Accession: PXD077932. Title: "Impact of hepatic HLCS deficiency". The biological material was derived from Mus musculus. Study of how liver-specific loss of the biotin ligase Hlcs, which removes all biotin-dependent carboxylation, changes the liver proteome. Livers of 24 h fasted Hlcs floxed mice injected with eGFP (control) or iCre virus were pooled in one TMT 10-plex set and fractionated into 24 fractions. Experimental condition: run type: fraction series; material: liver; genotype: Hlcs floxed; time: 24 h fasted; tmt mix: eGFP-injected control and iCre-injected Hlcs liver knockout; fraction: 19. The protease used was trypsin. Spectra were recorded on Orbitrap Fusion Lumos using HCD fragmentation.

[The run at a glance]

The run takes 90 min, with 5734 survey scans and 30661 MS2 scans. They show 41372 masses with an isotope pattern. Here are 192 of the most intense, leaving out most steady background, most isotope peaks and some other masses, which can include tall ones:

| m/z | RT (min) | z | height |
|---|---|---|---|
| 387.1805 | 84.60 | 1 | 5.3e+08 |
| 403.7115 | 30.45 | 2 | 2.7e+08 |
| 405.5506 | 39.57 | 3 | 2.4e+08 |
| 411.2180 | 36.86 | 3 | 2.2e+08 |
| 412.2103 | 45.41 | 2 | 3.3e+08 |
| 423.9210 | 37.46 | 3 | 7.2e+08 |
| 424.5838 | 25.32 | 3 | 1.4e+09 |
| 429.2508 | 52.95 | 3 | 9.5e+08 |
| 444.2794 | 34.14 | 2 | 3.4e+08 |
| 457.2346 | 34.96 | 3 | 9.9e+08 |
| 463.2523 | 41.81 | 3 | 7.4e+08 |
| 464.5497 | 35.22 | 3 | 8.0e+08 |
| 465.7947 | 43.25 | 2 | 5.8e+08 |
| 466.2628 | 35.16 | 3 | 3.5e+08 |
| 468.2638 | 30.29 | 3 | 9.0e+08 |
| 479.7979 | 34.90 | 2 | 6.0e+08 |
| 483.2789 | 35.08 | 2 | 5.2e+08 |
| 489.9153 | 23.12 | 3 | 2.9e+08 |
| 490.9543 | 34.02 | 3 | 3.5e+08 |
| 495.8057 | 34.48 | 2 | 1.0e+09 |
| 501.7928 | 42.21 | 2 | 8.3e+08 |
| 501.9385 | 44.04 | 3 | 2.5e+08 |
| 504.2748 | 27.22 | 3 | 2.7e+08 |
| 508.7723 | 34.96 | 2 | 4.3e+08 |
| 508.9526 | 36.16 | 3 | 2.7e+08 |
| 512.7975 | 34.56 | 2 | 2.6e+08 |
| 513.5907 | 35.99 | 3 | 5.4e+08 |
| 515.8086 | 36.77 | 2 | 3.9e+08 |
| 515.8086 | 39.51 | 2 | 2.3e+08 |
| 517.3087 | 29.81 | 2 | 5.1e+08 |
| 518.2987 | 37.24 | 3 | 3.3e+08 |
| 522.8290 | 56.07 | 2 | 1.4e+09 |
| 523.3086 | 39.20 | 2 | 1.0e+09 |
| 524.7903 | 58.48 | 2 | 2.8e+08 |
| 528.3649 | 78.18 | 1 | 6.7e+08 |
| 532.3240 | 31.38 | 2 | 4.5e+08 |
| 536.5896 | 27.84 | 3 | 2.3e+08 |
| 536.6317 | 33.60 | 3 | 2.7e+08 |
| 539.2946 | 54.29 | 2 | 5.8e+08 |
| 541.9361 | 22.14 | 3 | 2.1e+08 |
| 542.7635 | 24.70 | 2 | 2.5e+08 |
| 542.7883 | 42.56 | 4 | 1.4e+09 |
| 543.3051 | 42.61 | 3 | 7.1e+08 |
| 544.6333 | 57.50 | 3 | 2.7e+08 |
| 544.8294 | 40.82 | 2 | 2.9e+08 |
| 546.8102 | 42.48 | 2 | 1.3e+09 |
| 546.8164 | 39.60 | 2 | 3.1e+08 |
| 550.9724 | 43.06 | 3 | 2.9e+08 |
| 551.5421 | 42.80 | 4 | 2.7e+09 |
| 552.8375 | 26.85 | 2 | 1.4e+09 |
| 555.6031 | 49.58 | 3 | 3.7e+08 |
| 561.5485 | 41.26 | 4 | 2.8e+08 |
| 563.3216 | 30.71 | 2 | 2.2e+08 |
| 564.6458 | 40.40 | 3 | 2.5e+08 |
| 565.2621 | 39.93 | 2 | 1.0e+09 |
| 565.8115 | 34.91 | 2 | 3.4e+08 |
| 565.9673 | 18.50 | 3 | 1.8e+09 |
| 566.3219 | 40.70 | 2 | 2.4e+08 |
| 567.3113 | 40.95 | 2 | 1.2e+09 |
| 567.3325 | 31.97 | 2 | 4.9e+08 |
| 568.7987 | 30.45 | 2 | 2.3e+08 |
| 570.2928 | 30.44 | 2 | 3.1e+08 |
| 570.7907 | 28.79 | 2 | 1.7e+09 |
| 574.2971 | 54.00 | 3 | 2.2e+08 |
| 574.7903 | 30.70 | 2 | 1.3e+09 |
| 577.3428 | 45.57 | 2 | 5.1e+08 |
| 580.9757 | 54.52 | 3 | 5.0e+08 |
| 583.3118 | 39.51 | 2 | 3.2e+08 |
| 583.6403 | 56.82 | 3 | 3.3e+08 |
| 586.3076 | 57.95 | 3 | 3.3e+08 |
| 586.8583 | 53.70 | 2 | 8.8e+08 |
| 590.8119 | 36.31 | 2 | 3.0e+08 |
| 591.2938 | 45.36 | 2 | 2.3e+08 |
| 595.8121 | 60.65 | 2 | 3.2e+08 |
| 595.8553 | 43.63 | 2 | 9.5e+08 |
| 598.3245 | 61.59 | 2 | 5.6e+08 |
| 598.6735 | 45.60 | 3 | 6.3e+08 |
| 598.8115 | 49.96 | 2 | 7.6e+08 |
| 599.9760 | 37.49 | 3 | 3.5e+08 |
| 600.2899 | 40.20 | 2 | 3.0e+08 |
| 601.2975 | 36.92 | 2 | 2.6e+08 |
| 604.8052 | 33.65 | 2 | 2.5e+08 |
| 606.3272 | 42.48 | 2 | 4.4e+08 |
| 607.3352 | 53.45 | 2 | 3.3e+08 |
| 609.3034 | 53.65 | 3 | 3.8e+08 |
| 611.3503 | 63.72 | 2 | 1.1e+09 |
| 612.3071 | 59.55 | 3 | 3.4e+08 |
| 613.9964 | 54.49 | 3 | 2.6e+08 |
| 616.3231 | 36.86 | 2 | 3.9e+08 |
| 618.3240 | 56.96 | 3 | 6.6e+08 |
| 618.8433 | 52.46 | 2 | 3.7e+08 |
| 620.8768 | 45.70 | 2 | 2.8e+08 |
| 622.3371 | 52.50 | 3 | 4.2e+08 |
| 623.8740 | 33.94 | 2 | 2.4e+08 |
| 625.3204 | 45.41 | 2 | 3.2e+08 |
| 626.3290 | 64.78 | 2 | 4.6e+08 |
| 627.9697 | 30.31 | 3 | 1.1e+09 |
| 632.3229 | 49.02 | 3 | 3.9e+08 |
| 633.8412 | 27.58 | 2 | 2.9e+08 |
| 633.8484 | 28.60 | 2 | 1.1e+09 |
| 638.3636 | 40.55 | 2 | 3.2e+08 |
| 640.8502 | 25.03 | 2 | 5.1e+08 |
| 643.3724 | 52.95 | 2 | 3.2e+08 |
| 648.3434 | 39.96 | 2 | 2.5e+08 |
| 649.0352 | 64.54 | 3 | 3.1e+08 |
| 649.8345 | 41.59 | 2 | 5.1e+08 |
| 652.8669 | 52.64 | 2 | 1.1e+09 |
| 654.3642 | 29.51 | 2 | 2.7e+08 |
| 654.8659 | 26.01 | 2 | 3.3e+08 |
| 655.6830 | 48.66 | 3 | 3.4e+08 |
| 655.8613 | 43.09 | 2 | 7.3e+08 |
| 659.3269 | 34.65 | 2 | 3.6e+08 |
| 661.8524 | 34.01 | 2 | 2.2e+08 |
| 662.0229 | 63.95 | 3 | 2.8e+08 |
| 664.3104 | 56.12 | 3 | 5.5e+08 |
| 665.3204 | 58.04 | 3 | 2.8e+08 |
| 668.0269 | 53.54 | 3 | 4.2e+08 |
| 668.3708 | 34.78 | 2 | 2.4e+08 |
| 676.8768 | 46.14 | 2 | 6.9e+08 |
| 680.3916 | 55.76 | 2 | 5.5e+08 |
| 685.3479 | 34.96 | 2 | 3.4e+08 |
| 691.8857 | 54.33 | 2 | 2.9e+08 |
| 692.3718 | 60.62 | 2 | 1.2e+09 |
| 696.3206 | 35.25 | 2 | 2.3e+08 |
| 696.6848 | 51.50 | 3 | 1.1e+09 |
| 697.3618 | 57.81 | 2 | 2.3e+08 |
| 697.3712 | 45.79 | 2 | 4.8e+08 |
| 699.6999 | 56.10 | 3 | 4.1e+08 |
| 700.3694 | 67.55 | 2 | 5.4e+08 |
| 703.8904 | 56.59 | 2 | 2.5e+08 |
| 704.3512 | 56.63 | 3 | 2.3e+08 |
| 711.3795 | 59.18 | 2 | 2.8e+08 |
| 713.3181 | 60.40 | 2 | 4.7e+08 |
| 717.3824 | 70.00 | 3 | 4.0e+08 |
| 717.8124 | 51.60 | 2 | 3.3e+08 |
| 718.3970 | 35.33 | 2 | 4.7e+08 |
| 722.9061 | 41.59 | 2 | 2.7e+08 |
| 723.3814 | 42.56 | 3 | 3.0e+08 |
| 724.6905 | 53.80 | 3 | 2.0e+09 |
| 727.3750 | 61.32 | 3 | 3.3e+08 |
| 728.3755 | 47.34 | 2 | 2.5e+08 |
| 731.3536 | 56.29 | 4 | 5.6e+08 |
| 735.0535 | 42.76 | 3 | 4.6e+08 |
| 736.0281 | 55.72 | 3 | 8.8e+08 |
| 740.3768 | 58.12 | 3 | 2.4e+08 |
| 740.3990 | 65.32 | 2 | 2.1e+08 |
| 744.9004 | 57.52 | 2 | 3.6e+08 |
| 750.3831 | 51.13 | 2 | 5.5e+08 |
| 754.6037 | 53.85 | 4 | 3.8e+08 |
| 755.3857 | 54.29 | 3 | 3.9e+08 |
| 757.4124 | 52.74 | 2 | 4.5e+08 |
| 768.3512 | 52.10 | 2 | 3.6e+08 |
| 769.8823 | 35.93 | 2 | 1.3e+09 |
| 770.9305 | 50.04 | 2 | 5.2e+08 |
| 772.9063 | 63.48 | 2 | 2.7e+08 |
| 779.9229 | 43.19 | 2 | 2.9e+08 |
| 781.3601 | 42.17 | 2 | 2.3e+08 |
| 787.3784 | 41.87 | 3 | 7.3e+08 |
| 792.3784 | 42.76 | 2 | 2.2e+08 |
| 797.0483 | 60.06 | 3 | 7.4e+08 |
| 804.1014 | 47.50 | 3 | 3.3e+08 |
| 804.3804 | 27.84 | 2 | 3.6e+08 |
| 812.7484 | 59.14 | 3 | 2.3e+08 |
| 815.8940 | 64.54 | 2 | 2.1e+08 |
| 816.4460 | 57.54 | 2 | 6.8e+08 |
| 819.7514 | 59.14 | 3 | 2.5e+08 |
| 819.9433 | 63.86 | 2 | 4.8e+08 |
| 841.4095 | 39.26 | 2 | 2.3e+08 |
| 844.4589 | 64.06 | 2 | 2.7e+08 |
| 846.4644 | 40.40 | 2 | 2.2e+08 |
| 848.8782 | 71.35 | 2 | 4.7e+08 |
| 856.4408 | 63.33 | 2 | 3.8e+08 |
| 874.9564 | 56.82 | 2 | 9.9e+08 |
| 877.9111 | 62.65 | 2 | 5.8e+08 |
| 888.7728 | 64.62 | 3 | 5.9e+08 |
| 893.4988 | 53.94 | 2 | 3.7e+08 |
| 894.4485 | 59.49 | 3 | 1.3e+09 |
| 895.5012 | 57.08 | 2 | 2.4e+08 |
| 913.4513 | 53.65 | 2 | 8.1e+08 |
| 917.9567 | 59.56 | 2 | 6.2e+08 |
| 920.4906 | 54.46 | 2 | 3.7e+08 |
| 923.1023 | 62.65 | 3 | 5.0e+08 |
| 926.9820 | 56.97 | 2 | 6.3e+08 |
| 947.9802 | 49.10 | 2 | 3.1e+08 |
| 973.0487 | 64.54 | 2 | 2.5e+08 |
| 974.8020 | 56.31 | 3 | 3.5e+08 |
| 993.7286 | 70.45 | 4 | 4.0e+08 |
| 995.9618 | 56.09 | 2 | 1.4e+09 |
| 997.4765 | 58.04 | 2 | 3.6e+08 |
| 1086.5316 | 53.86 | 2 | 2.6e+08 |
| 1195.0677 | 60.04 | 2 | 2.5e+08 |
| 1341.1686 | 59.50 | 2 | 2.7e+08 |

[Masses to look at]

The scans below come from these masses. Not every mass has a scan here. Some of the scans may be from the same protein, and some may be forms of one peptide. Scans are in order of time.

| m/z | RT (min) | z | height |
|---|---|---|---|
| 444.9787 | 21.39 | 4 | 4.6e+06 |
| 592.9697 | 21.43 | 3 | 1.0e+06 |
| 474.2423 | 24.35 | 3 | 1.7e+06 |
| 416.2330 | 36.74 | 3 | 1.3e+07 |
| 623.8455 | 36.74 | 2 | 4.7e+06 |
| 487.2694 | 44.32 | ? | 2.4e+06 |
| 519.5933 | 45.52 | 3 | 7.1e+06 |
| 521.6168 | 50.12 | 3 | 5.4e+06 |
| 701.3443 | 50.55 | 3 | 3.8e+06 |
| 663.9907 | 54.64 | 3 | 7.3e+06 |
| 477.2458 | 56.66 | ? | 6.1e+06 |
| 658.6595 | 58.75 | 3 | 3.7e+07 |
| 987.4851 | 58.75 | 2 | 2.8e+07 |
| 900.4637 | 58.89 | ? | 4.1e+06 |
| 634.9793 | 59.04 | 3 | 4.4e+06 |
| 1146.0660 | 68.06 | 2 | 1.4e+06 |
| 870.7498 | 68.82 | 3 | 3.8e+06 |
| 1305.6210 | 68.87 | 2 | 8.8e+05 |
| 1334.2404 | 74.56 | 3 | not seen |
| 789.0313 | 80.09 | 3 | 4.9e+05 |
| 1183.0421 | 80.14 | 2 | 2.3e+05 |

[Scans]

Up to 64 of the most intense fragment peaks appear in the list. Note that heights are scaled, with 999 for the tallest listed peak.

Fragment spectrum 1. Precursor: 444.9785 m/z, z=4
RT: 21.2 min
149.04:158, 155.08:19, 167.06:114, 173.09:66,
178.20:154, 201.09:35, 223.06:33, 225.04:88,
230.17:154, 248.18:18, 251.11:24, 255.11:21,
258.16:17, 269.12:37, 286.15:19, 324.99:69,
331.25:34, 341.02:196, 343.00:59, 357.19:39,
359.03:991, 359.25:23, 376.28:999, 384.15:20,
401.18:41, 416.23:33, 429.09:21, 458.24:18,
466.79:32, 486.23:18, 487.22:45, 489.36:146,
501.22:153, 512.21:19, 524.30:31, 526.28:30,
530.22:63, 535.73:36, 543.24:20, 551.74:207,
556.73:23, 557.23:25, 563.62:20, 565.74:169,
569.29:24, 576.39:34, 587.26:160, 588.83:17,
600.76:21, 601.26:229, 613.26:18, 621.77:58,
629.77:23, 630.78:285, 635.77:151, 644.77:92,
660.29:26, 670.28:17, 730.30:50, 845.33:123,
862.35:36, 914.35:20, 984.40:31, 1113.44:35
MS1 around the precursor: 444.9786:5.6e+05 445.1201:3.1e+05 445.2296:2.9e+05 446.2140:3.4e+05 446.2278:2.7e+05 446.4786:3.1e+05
Likeliest peptide: AEREDEDREASLK(tmt) 0.99
Protein: Kinesin family member 13B (Kif13b, A0A286YCV9)
Matched peaks: y1 376.28, y2 489.36, y3 576.39, y6++ 466.79, y7++ 524.30, y8++ 588.83, y11+++ 526.28, y12+++ 569.29, b2 201.09, b3 357.19, b4 486.23, b5 601.26, b6 730.30, b7 845.33, b8++ 501.22, b9++ 565.74, b10+++ 401.18, b11++ 644.77, y1-NH3 359.25, b8-NH3 984.40, b9-NH3 1113.44, b9-H2O++ 556.73, b9-NH3++ 557.23, b11-H2O++ 635.77, a2 173.09, a4 458.24, int. ER-CO 258.16, int. ER 286.15, int. ERED 530.22, whole tag 230.17

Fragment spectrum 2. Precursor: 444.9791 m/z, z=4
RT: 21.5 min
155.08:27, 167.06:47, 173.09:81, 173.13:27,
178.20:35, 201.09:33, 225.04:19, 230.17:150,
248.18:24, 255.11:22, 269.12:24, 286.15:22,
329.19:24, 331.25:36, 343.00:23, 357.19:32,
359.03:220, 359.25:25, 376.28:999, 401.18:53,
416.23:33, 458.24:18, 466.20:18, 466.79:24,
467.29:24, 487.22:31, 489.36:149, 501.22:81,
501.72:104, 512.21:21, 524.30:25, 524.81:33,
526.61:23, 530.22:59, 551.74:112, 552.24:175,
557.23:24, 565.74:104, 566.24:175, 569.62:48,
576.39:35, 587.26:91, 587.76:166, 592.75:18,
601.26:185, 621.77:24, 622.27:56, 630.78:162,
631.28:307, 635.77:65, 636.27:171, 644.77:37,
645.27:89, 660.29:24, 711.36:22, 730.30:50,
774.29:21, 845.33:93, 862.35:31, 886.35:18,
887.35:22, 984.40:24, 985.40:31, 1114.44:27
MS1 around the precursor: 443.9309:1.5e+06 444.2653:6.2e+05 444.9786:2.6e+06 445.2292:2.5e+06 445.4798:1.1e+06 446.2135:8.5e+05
Same precursor as scan 1 and at about the same time. The peaks in common include scan 1's b9++, b10+++, b11++, y1, y2, y3, y6++ and y7++.
Likeliest peptide: AEREDEDREASLK(tmt) 0.99
Protein: Kinesin family member 13B (Kif13b, A0A286YCV9)
Matched peaks: y1 376.28, y2 489.36, y3 576.39, y6++ 466.79, y7++ 524.30, b2 201.09, b3 357.19, b5 601.26, b6 730.30, b7 845.33, b8++ 501.22, b9++ 565.74, b10+++ 401.18, b11++ 644.77, y1-NH3 359.25, b8-NH3 984.40, b11-H2O++ 635.77, a2 173.09, a3 329.19, int. ER 286.15, int. ERED 530.22, whole tag 230.17, y6++ isotope 467.29, y7++ isotope 524.81

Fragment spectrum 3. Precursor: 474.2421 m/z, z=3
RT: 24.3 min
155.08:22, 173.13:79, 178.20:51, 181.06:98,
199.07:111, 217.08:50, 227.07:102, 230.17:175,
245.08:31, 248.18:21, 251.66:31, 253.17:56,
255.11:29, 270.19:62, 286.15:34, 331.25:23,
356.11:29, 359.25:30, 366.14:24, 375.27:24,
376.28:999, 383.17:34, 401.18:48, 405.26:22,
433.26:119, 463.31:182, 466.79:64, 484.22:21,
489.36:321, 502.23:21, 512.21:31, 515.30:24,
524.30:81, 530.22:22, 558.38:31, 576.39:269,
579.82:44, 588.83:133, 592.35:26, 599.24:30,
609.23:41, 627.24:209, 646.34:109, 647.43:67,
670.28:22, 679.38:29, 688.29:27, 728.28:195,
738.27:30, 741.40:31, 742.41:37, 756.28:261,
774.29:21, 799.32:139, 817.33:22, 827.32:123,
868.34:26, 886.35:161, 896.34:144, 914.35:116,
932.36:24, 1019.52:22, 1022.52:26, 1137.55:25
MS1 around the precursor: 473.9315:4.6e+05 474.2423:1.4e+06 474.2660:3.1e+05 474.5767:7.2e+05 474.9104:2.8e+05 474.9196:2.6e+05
Against scan 1, the neutral mass is about 356.18 Da lighter. The peaks in common include scan 1's y1, y2, y3, y6++, y7++ and y8++. Moved by the same mass: scan 1's b5 to 245.08 (b2 here).
Likeliest peptide: EDEDREASLK(tmt) 0.99
Protein: Kinesin family member 13B (Kif13b, A0A286YCV9)
Matched peaks: y1 376.28, y2 489.36, y3 576.39, y4 647.43, y6++ 466.79, y7++ 524.30, y8++ 588.83, y9++ 646.34, b2 245.08, b6 774.29, b8 932.36, y1-NH3 359.25, y3-H2O 558.38, y7-H2O++ 515.30, y8-H2O++ 579.82, b2-H2O 227.07, b3-H2O 356.11, b5-H2O 627.24, b6-H2O 756.28, b7-H2O 827.32, b8-H2O 914.35, a2 217.08, int. RE 286.15, int. EDR-H2O 383.17, int. EDR 401.18, int. EDRE 530.22, whole tag 230.17

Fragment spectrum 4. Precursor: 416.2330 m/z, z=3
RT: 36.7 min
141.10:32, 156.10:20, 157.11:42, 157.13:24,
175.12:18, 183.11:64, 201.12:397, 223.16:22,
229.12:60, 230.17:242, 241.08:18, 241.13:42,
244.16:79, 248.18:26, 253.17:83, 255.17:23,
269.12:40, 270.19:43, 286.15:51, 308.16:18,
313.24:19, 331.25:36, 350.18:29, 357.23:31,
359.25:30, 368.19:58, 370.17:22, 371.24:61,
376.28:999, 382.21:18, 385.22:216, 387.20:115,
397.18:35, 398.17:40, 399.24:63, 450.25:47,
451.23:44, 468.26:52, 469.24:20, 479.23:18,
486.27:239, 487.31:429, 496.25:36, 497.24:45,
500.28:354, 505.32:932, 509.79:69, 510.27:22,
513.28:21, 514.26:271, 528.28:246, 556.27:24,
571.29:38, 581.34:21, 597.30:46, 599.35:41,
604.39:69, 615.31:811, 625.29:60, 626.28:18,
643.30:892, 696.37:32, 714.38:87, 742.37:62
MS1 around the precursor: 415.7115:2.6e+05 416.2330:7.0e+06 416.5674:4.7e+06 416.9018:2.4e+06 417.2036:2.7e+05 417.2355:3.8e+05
Likeliest peptide: DLREEVEK(tmt) 0.99
Protein: Kinesin family member 13B (Kif13b, A0A286YCV9)
Matched peaks: y1 376.28, y2 505.32, y2++ 253.17, y3 604.39, y6++ 509.79, b2 229.12, b3 385.22, b4 514.26, b5 643.30, b6 742.37, y1-NH3 359.25, y2-H2O 487.31, y2-H2O++ 244.16, b3-NH3 368.19, b4-H2O 496.25, b4-NH3 497.24, b5-H2O 625.29, b5-NH3 626.28, a2 201.12, a3 357.23, a4 486.27, a5 615.31, a6 714.38, int. LR 270.19, int. RE 286.15, int. LRE 399.24, int. LREE 528.28, whole tag 230.17

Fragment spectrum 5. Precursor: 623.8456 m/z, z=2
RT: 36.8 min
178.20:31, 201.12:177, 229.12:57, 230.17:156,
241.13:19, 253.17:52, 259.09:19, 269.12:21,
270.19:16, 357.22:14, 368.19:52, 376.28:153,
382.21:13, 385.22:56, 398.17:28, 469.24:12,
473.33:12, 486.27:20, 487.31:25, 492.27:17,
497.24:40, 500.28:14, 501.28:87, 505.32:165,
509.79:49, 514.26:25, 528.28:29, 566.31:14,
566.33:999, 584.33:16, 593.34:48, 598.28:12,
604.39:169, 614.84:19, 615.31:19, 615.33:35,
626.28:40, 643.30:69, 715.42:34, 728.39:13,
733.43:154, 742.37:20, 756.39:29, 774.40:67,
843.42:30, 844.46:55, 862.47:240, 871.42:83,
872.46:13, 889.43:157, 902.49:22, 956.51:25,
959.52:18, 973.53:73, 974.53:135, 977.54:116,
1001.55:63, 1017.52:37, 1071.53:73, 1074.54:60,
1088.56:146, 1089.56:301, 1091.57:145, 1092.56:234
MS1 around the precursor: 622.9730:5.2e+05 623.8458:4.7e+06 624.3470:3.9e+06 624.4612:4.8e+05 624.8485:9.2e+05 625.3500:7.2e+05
The same neutral mass as scan 4, in a different charge state and at about the same time. Recurring here: scan 4's b3, b4, b5, b6, y1, y2, y3 and y6++.
Likeliest peptide: DLREEVEK(tmt) 0.99
Protein: Kinesin family member 13B (Kif13b, A0A286YCV9)
Matched peaks: y1 376.28, y2 505.32, y3 604.39, y4 733.43, y5 862.47, y6++ 509.79, y7++ 566.33, b2 229.12, b3 385.22, b4 514.26, b5 643.30, b6 742.37, b7 871.42, y2-H2O 487.31, y4-H2O 715.42, y5-H2O 844.46, y6-NH3 1001.55, y6-NH3++ 501.28, b3-NH3 368.19, b4-NH3 497.24, b5-NH3 626.28, a2 201.12, a3 357.22, a4 486.27, a5 615.31, a7 843.42, p-H2O++ 614.84, p-NH3++ 615.33, int. EE 259.09, int. LR 270.19, int. LREE 528.28, whole tag 230.17

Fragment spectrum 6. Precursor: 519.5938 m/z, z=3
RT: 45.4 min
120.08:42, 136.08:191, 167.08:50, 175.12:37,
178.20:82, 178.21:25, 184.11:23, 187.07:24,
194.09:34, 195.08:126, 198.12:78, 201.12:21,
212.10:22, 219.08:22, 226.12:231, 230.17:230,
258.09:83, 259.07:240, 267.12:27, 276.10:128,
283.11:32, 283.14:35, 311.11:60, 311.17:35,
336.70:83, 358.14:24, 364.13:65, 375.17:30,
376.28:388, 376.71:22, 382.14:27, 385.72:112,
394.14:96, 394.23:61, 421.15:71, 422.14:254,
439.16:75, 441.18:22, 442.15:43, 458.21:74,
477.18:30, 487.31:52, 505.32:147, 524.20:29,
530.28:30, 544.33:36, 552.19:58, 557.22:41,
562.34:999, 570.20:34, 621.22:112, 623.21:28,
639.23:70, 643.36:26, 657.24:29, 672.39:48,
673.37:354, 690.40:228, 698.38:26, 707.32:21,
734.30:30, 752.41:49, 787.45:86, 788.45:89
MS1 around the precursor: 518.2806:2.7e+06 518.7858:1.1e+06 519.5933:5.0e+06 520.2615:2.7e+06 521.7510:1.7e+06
Likeliest peptide: QM(ox)YMSLPQGEK(tmt) 0.99
Protein: Glutamine synthetase (Glul, P15105)
Matched peaks: y1 376.28, y2 505.32, y3 562.34, y4 690.40, y5 787.45, y5++ 394.23, b2 276.10, b3 439.16, b4 570.20, b5 657.24, y2-H2O 487.31, y3-H2O 544.33, y4-H2O 672.39, y4-NH3 673.37, y4-H2O++ 336.70, y5-NH3++ 385.72, b2-CH4SO 212.10, b2-H2O 258.09, b2-NH3 259.07, b3-CH4SO 375.17, b3-H2O 421.15, b3-NH3 422.14, b4-H2O 552.19, b5-H2O 639.23, int. GE 187.07, int. PQ-CO 198.12, int. SL 201.12, int. MS 219.08, int. PQ 226.12, int. M(ox)Y-CO 283.11, int. PQG 283.14, int. M(ox)Y 311.11, int. YMS-H2O 364.13, int. YMS 382.14, int. M(ox)YM 442.15, Y immonium 136.08, whole tag 230.17, y5 isotope 788.45

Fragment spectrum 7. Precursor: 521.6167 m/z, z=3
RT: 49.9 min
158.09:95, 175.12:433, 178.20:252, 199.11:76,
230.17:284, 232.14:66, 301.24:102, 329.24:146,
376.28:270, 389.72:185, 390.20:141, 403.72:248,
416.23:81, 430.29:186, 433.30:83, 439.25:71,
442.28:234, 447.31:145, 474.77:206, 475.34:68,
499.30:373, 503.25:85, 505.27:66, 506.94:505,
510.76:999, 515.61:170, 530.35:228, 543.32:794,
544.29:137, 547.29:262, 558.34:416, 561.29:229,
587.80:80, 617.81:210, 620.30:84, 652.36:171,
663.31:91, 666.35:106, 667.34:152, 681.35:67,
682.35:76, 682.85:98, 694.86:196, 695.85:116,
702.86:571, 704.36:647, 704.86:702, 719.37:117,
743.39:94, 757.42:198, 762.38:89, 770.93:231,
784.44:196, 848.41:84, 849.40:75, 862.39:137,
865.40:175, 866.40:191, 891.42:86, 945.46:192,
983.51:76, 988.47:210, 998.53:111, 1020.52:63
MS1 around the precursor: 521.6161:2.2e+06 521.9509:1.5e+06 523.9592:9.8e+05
Likeliest peptide: (tmt)-VTQPEVDTPLGR and a sodium ion in place of a proton (+21.982 Da), position not fixed by the fragments 0.90
Protein: Carboxylesterase 3A (Ces3a, Q63880)
Matched peaks: y1 175.12, y2 232.14, y4 442.28, y5 543.32, y7 757.42, y9++ 503.25, y11++ 617.81, b1 329.24, b2 430.29, b3 558.34, b7 1020.52, y1-NH3 158.09, y8-NH3 891.42, y9-NH3 988.47, a1 301.24, a3 530.35, p-H2O+++ 515.61, whole tag 230.17

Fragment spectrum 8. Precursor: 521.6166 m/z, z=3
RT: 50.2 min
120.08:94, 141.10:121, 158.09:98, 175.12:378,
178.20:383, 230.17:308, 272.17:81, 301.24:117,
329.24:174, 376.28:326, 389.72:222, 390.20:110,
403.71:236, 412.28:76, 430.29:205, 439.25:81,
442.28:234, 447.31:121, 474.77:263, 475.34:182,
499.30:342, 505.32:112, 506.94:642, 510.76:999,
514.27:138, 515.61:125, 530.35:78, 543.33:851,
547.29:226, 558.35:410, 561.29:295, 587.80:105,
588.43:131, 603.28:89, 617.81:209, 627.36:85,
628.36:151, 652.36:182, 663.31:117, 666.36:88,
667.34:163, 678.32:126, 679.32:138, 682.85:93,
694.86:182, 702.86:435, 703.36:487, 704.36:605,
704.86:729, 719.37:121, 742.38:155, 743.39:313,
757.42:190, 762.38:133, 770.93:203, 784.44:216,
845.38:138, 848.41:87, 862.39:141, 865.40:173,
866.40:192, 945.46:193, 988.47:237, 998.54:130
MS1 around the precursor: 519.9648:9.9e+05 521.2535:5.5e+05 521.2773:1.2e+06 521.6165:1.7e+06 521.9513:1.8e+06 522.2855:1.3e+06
Same precursor as scan 7 and at about the same time. The peaks in common include that scan's b1, b2, b3, y1, y4, y5, y7 and y11++.
Likeliest peptide: (tmt)-VTQPEVDTPLGR, carrying a sodium ion in place of a proton (+21.982 Da) at an undetermined site 0.90
Protein: Carboxylesterase 3A (Ces3a, Q63880)
Matched peaks: y1 175.12, y4 442.28, y5 543.33, y7 757.42, y11++ 617.81, b1 329.24, b2 430.29, b3 558.35, y1-NH3 158.09, y9-NH3 988.47, b2-H2O 412.28, a1 301.24, a3 530.35, p-H2O+++ 515.61, whole tag 230.17

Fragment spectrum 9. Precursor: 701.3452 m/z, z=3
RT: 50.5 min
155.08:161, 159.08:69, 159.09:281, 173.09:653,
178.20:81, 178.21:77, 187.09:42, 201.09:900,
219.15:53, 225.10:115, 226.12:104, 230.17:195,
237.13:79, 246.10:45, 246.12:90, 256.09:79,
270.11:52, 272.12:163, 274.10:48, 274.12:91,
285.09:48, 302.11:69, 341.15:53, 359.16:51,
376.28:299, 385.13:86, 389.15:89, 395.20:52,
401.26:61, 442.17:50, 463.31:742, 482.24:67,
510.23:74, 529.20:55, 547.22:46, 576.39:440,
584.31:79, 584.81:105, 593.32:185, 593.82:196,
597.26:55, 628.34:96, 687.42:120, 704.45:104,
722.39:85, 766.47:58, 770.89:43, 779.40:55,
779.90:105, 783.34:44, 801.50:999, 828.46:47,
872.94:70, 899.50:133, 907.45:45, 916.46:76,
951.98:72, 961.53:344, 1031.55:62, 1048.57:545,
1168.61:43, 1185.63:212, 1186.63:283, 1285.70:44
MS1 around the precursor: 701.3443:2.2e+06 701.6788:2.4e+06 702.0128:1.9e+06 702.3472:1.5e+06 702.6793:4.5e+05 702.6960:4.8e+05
Likeliest peptide: AEASWDSAVHSC(cam)PQLSK(tmt) 0.99
Protein: Kinesin family member 13B (Kif13b, A0A286YCV9)
Matched peaks: y1 376.28, y2 463.31, y3 576.39, y4 704.45, y5 801.50, y5++ 401.26, y6 961.53, y7 1048.57, y8 1185.63, y8++ 593.32, y12++ 779.40, b2 201.09, b3 272.12, b4 359.16, y4-NH3 687.42, y7-NH3 1031.55, y8-H2O++ 584.31, b4-H2O 341.15, a2 173.09, int. AS 159.08, int. HS 225.10, int. PQ 226.12, int. VH 237.13, int. SW-CO 246.12, int. DSA-H2O 256.09, int. DSA 274.10, int. SW 274.12, int. WD 302.11, int. HSC(cam) 385.13, int. SWD 389.15, int. SAVH 395.20, W immonium 159.09, whole tag 230.17, y8-H2O++ isotope 584.81, y8++ isotope 593.82, y8 isotope 1186.63

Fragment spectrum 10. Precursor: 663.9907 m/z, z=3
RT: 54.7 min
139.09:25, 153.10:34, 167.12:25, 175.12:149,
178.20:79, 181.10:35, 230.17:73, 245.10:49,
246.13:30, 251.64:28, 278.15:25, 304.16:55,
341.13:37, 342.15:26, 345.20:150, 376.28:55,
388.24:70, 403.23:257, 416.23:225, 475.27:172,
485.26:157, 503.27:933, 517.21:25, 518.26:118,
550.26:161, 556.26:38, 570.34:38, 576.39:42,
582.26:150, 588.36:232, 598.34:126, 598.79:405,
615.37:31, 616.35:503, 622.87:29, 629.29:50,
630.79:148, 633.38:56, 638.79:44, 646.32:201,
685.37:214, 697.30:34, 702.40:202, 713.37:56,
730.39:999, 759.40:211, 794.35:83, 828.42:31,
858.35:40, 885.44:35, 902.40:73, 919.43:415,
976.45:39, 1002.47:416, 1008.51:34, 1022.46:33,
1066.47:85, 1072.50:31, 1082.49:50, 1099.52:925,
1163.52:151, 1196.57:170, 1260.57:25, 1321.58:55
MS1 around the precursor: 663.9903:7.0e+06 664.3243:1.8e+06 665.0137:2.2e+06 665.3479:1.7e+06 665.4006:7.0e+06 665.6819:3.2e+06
Likeliest peptide: (tmt)-DASINPPM(ox)C(cam)LQDVER 0.99
Protein: Carboxylesterase 3A (Ces3a, Q63880)
Matched peaks: y1 175.12, y2 304.16, y3 403.23, y4 518.26, y5 646.32, y6 759.40, y7 919.43, y8 1066.47, y9 1163.52, y9++ 582.26, y10 1260.57, y10++ 630.79, b1 345.20, b2 416.23, b3 503.27, b4 616.35, b5 730.39, y5-NH3 629.29, y7-NH3 902.40, y8-CH4SO 1002.47, y9-CH4SO 1099.52, y9-CH4SO++ 550.26, y10-CH4SO 1196.57, y10-CH4SO++ 598.79, b3-H2O 485.26, b4-H2O 598.34, b5-NH3 713.37, a2 388.24, a3 475.27, a4 588.36, a5 702.40, int. PM(ox) 245.10, int. PPM(ox) 342.15, int. C(cam)LQD 517.21, whole tag 230.17

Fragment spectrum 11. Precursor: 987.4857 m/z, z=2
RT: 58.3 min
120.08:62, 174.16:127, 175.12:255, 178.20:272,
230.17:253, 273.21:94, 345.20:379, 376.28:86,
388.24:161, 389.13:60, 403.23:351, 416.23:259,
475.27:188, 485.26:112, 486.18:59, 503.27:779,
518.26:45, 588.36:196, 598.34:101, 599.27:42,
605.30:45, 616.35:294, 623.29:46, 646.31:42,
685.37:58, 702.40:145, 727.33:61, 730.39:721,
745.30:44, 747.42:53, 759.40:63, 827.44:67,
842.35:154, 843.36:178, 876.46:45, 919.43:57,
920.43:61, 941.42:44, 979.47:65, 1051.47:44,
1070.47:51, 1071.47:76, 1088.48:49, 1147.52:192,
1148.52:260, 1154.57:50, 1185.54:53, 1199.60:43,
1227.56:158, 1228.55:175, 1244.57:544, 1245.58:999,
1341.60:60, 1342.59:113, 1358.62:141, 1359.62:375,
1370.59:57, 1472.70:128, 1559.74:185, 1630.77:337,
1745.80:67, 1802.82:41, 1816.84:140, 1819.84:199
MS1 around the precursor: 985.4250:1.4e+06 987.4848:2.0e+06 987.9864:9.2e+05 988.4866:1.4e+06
Relative to scan 10, this peptide measures about 15.99 Da lighter. The peaks in common include that scan's b4, b5, y1, y3, y4, y5, y6 and y7. Moved by the same mass: scan 10's y9 to 1147.52, y10 to 1244.57.
Likeliest peptide: (tmt)-DASINPPMC(cam)LQDVER 0.99
Protein: Carboxylesterase 3A (Ces3a, Q63880)
Matched peaks: y1 175.12, y3 403.23, y4 518.26, y5 646.31, y6 759.40, y7 919.43, y9 1147.52, y10 1244.57, y11 1358.62, b1 345.20, b2 416.23, b3 503.27, b4 616.35, b5 730.39, b6 827.44, y10-NH3 1227.56, y11-NH3 1341.60, b3-H2O 485.26, b4-H2O 598.34, a2 388.24, a3 475.27, a4 588.36, a5 702.40, int. PMC(cam) 389.13, int. PPMC(cam) 486.18, int. PPMC(cam)L 599.27, int. PPMC(cam)LQ 727.33, int. PMC(cam)LQD 745.30, whole tag 230.17, y7 isotope 920.43, y9 isotope 1148.52, y10-NH3 isotope 1228.55

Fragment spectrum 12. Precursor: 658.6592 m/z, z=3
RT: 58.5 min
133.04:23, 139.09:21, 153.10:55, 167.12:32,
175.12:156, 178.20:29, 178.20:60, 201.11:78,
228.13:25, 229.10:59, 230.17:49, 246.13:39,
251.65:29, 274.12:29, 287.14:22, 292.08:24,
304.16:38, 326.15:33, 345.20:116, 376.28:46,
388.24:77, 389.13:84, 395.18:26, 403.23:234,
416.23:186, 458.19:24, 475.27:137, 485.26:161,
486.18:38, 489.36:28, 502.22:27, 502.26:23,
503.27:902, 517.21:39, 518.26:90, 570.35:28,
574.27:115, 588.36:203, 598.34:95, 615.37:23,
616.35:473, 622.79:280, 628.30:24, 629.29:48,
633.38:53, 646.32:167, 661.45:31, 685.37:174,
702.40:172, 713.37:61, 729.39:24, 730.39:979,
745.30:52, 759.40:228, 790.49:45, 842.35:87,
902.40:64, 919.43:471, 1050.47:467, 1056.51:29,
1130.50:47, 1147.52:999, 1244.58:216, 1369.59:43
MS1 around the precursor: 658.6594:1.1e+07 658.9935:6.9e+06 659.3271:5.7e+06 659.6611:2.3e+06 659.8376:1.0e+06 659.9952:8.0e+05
Same neutral mass as scan 11, in a different charge state and at about the same time. The peaks in common include scan 11's y1, y3, y4, y5, y6, y7, y9 and y10.
Likeliest peptide: (tmt)-DASINPPMC(cam)LQDVER 0.99
Protein: Carboxylesterase 3A (Ces3a, Q63880)
Matched peaks: y1 175.12, y2 304.16, y3 403.23, y4 518.26, y5 646.32, y6 759.40, y7 919.43, y8 1050.47, y9 1147.52, y9++ 574.27, y10 1244.58, y10++ 622.79, b1 345.20, b2 416.23, b3 503.27, b4 616.35, b5 730.39, y2-NH3 287.14, y5-H2O 628.30, y5-NH3 629.29, y7-NH3 902.40, y9-NH3 1130.50, b3-H2O 485.26, b4-H2O 598.34, b5-NH3 713.37, a2 388.24, a3 475.27, a4 588.36, a5 702.40, int. PM-CO 201.11, int. IN 228.13, int. PM 229.10, int. C(cam)L-CO 246.13, int. C(cam)L 274.12, int. MC(cam) 292.08, int. PPM 326.15, int. PMC(cam) 389.13, int. PPMC(cam) 486.18, int. PMC(cam)L 502.22, int. C(cam)LQD 517.21, int. PMC(cam)LQD 745.30, C(cam) immonium 133.04, whole tag 230.17

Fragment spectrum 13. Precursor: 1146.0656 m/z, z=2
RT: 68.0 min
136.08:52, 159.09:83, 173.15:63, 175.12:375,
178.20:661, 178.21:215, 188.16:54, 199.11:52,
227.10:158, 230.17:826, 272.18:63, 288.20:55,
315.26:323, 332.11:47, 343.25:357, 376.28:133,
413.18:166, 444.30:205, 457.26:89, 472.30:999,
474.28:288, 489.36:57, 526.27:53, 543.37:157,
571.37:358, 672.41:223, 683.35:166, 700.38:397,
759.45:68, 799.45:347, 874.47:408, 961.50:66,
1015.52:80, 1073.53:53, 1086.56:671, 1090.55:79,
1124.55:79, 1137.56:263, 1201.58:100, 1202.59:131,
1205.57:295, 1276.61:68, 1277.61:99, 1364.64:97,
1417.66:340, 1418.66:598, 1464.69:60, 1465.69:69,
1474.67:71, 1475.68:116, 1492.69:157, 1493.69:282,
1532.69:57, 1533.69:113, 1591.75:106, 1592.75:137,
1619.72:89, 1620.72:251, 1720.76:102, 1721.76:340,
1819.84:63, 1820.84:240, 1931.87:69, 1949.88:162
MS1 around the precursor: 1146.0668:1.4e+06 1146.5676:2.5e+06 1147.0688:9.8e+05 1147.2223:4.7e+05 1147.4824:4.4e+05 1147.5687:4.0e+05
Likeliest peptide: (tmt)-LEVTSDSEDASEVPEWLR 0.99
Protein: Kinesin family member 13B (Kif13b, A0A286YCV9)
Matched peaks: y1 175.12, y2 288.20, y3 474.28, y5 700.38, y6 799.45, y8 1015.52, y9 1086.56, y10 1201.58, y12 1417.66, y13 1532.69, y14 1619.72, y15 1720.76, y16 1819.84, b1 343.25, b2 472.30, b3 571.37, b4 672.41, b5 759.45, b6 874.47, b7 961.50, b8 1090.55, b9 1205.57, b10 1276.61, b12 1492.69, b13 1591.75, y3-NH3 457.26, y5-NH3 683.35, b12-H2O 1474.67, a1 315.26, a2 444.30, a3 543.37, a12 1464.69, p-NH3++ 1137.56, int. PE-CO 199.11, int. PE 227.10, int. DSE 332.11, int. PEW 413.18, int. PEWL 526.27, W immonium 159.09, whole tag 230.17, y10 isotope 1202.59, b10 isotope 1277.61, a12 isotope 1465.69, b12-H2O isotope 1475.68, b12 isotope 1493.69, b13 isotope 1592.75

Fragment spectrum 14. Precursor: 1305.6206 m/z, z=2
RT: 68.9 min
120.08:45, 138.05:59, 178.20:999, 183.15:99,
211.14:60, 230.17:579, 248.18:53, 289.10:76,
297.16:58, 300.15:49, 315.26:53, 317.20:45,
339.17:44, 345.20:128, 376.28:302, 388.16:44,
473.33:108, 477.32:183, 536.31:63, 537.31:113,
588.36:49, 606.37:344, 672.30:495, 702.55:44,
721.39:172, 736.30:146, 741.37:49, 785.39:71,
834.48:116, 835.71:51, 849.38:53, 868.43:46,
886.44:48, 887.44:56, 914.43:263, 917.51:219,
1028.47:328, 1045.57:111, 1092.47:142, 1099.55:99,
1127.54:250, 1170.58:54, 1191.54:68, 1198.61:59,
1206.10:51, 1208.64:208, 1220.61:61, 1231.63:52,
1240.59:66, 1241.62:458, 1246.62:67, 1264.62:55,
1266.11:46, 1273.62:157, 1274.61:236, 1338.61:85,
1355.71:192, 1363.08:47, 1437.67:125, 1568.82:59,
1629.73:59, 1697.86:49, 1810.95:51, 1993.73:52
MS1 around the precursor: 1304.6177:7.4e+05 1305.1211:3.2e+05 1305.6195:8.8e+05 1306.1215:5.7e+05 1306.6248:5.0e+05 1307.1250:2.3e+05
Likeliest peptide: (tmt)-DM(ox)EDLENVFYQM(ox)IDETK(tmt) 0.99
Protein: Complement factor B (Cfb, P04186)
Matched peaks: y1 376.28, y2 477.32, y3 606.37, y4 721.39, y5 834.48, b1 345.20, b4 736.30, b5 849.38, b7 1092.47, b8 1191.54, b9 1338.61, b11 1629.73, y3-H2O 588.36, y6-CH4SO 917.51, y7-CH4SO 1045.57, y8-CH4SO 1208.64, y9-CH4SO 1355.71, y11-CH4SO 1568.82, y12-CH4SO 1697.86, y13-CH4SO 1810.95, b4-CH4SO 672.30, b5-CH4SO 785.39, b6-CH4SO 914.43, b7-CH4SO 1028.47, b8-CH4SO 1127.54, b9-CH4SO 1274.61, b10-CH4SO 1437.67, a1 317.20, p-CH4SO++ 1273.62, F immonium 120.08, whole tag 230.17

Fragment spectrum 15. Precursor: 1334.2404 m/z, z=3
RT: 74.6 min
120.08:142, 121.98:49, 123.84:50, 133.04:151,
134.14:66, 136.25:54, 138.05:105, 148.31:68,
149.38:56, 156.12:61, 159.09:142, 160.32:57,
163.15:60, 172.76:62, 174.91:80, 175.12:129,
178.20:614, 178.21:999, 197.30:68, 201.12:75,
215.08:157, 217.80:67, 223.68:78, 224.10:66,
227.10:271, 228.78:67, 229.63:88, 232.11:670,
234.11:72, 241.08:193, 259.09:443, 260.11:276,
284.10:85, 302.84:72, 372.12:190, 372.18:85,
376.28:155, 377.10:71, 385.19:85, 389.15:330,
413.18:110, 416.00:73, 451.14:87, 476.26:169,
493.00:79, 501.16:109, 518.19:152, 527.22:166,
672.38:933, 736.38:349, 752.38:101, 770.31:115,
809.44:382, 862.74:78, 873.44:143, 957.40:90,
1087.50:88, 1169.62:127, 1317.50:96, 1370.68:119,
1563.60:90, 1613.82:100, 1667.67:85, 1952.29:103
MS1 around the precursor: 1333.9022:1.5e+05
Likeliest peptide: none found

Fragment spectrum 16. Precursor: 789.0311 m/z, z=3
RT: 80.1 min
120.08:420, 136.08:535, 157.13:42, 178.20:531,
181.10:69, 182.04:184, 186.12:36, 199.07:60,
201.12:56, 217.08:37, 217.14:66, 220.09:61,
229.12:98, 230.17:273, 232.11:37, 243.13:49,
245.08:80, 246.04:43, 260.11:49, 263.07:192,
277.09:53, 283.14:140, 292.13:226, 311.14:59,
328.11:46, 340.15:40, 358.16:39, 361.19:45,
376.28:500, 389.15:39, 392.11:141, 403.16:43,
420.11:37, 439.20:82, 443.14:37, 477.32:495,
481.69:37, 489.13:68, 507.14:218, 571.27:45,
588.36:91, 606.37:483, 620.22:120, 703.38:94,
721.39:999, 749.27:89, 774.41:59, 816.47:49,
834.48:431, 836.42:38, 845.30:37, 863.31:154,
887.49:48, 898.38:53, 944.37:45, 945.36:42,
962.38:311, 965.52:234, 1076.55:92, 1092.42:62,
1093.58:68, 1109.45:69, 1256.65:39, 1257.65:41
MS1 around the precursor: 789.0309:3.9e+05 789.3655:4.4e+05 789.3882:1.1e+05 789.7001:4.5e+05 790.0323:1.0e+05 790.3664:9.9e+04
Against scan 14, this peptide measures about 245.16 Da lighter. The peaks in common include scan 14's y1, y2, y3, y4 and y5.
Likeliest peptide: DM(ox)EDLENVFYQMIDETK(tmt) 0.99
Protein: Complement factor B (Cfb, P04186)
Matched peaks: y1 376.28, y2 477.32, y3 606.37, y4 721.39, y5 834.48, y6 965.52, y7 1093.58, y8 1256.65, b2 263.07, b3 392.11, b4 507.14, b5 620.22, b6 749.27, b7 863.31, b8 962.38, b9 1109.45, y3-H2O 588.36, y4-H2O 703.38, y5-H2O 816.47, y7-NH3 1076.55, b2-CH4SO 199.07, b3-CH4SO 328.11, b4-CH4SO 443.14, b4-H2O 489.13, b7-H2O 845.30, b8-CH4SO 898.38, b8-H2O 944.37, b8-NH3 945.36, b9-NH3 1092.42, int. DL-CO 201.12, int. ED-CO 217.08, int. DL 229.12, int. QM-CO 232.11, int. LE 243.13, int. ED 245.08, int. QM 260.11, int. M(ox)E 277.09, int. FY-CO 283.14, int. YQ 292.13, int. FY 311.14, int. EDL-H2O 340.15, int. EDL 358.16, int. NVF 361.19, int. FYQ 439.20, F immonium 120.08, Y immonium 136.08, whole tag 230.17, y8 isotope 1257.65

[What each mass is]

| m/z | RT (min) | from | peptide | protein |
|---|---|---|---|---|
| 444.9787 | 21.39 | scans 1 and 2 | AEREDEDREASLK(tmt) | Kif13b |
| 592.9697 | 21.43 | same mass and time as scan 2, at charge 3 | AEREDEDREASLK(tmt) | Kif13b |
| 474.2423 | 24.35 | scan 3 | EDEDREASLK(tmt) | Kif13b |
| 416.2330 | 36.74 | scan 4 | DLREEVEK(tmt) | Kif13b |
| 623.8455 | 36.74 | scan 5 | DLREEVEK(tmt) | Kif13b |
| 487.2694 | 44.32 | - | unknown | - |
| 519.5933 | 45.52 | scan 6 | QM(ox)YMSLPQGEK(tmt) | Glul |
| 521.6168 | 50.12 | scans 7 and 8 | (tmt)-VTQPEVDTPLGR plus a sodium ion in place of a proton (+21.982 Da), site not determined | Ces3a |
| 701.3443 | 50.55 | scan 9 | AEASWDSAVHSC(cam)PQLSK(tmt) | Kif13b |
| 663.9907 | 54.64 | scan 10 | (tmt)-DASINPPM(ox)C(cam)LQDVER | Ces3a |
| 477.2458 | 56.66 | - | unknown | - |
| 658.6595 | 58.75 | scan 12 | (tmt)-DASINPPMC(cam)LQDVER | Ces3a |
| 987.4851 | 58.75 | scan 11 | (tmt)-DASINPPMC(cam)LQDVER | Ces3a |
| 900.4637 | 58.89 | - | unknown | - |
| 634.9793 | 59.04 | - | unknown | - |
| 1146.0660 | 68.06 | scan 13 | (tmt)-LEVTSDSEDASEVPEWLR | Kif13b |
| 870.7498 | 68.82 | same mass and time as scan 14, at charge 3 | (tmt)-DM(ox)EDLENVFYQM(ox)IDETK(tmt) | Cfb |
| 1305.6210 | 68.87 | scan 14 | (tmt)-DM(ox)EDLENVFYQM(ox)IDETK(tmt) | Cfb |
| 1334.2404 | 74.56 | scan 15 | unknown | - |
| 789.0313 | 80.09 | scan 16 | DM(ox)EDLENVFYQMIDETK(tmt) | Cfb |
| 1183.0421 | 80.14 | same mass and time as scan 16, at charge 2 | DM(ox)EDLENVFYQMIDETK(tmt) | Cfb |

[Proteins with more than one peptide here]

- Scans 1, 2, 3, 4, 5, 9 and 13: 5 peptides of Kinesin family member 13B (Kif13b, A0A286YCV9). These scans cover residues 370-377, 551-563, 1222-1238 and 1705-1722 of its 1847 residues.
- Scans 7, 8, 10, 11 and 12: 2 peptides of Carboxylesterase 3A (Ces3a, Q63880). These scans cover residues 34-45 and 92-106 of its 571 residues.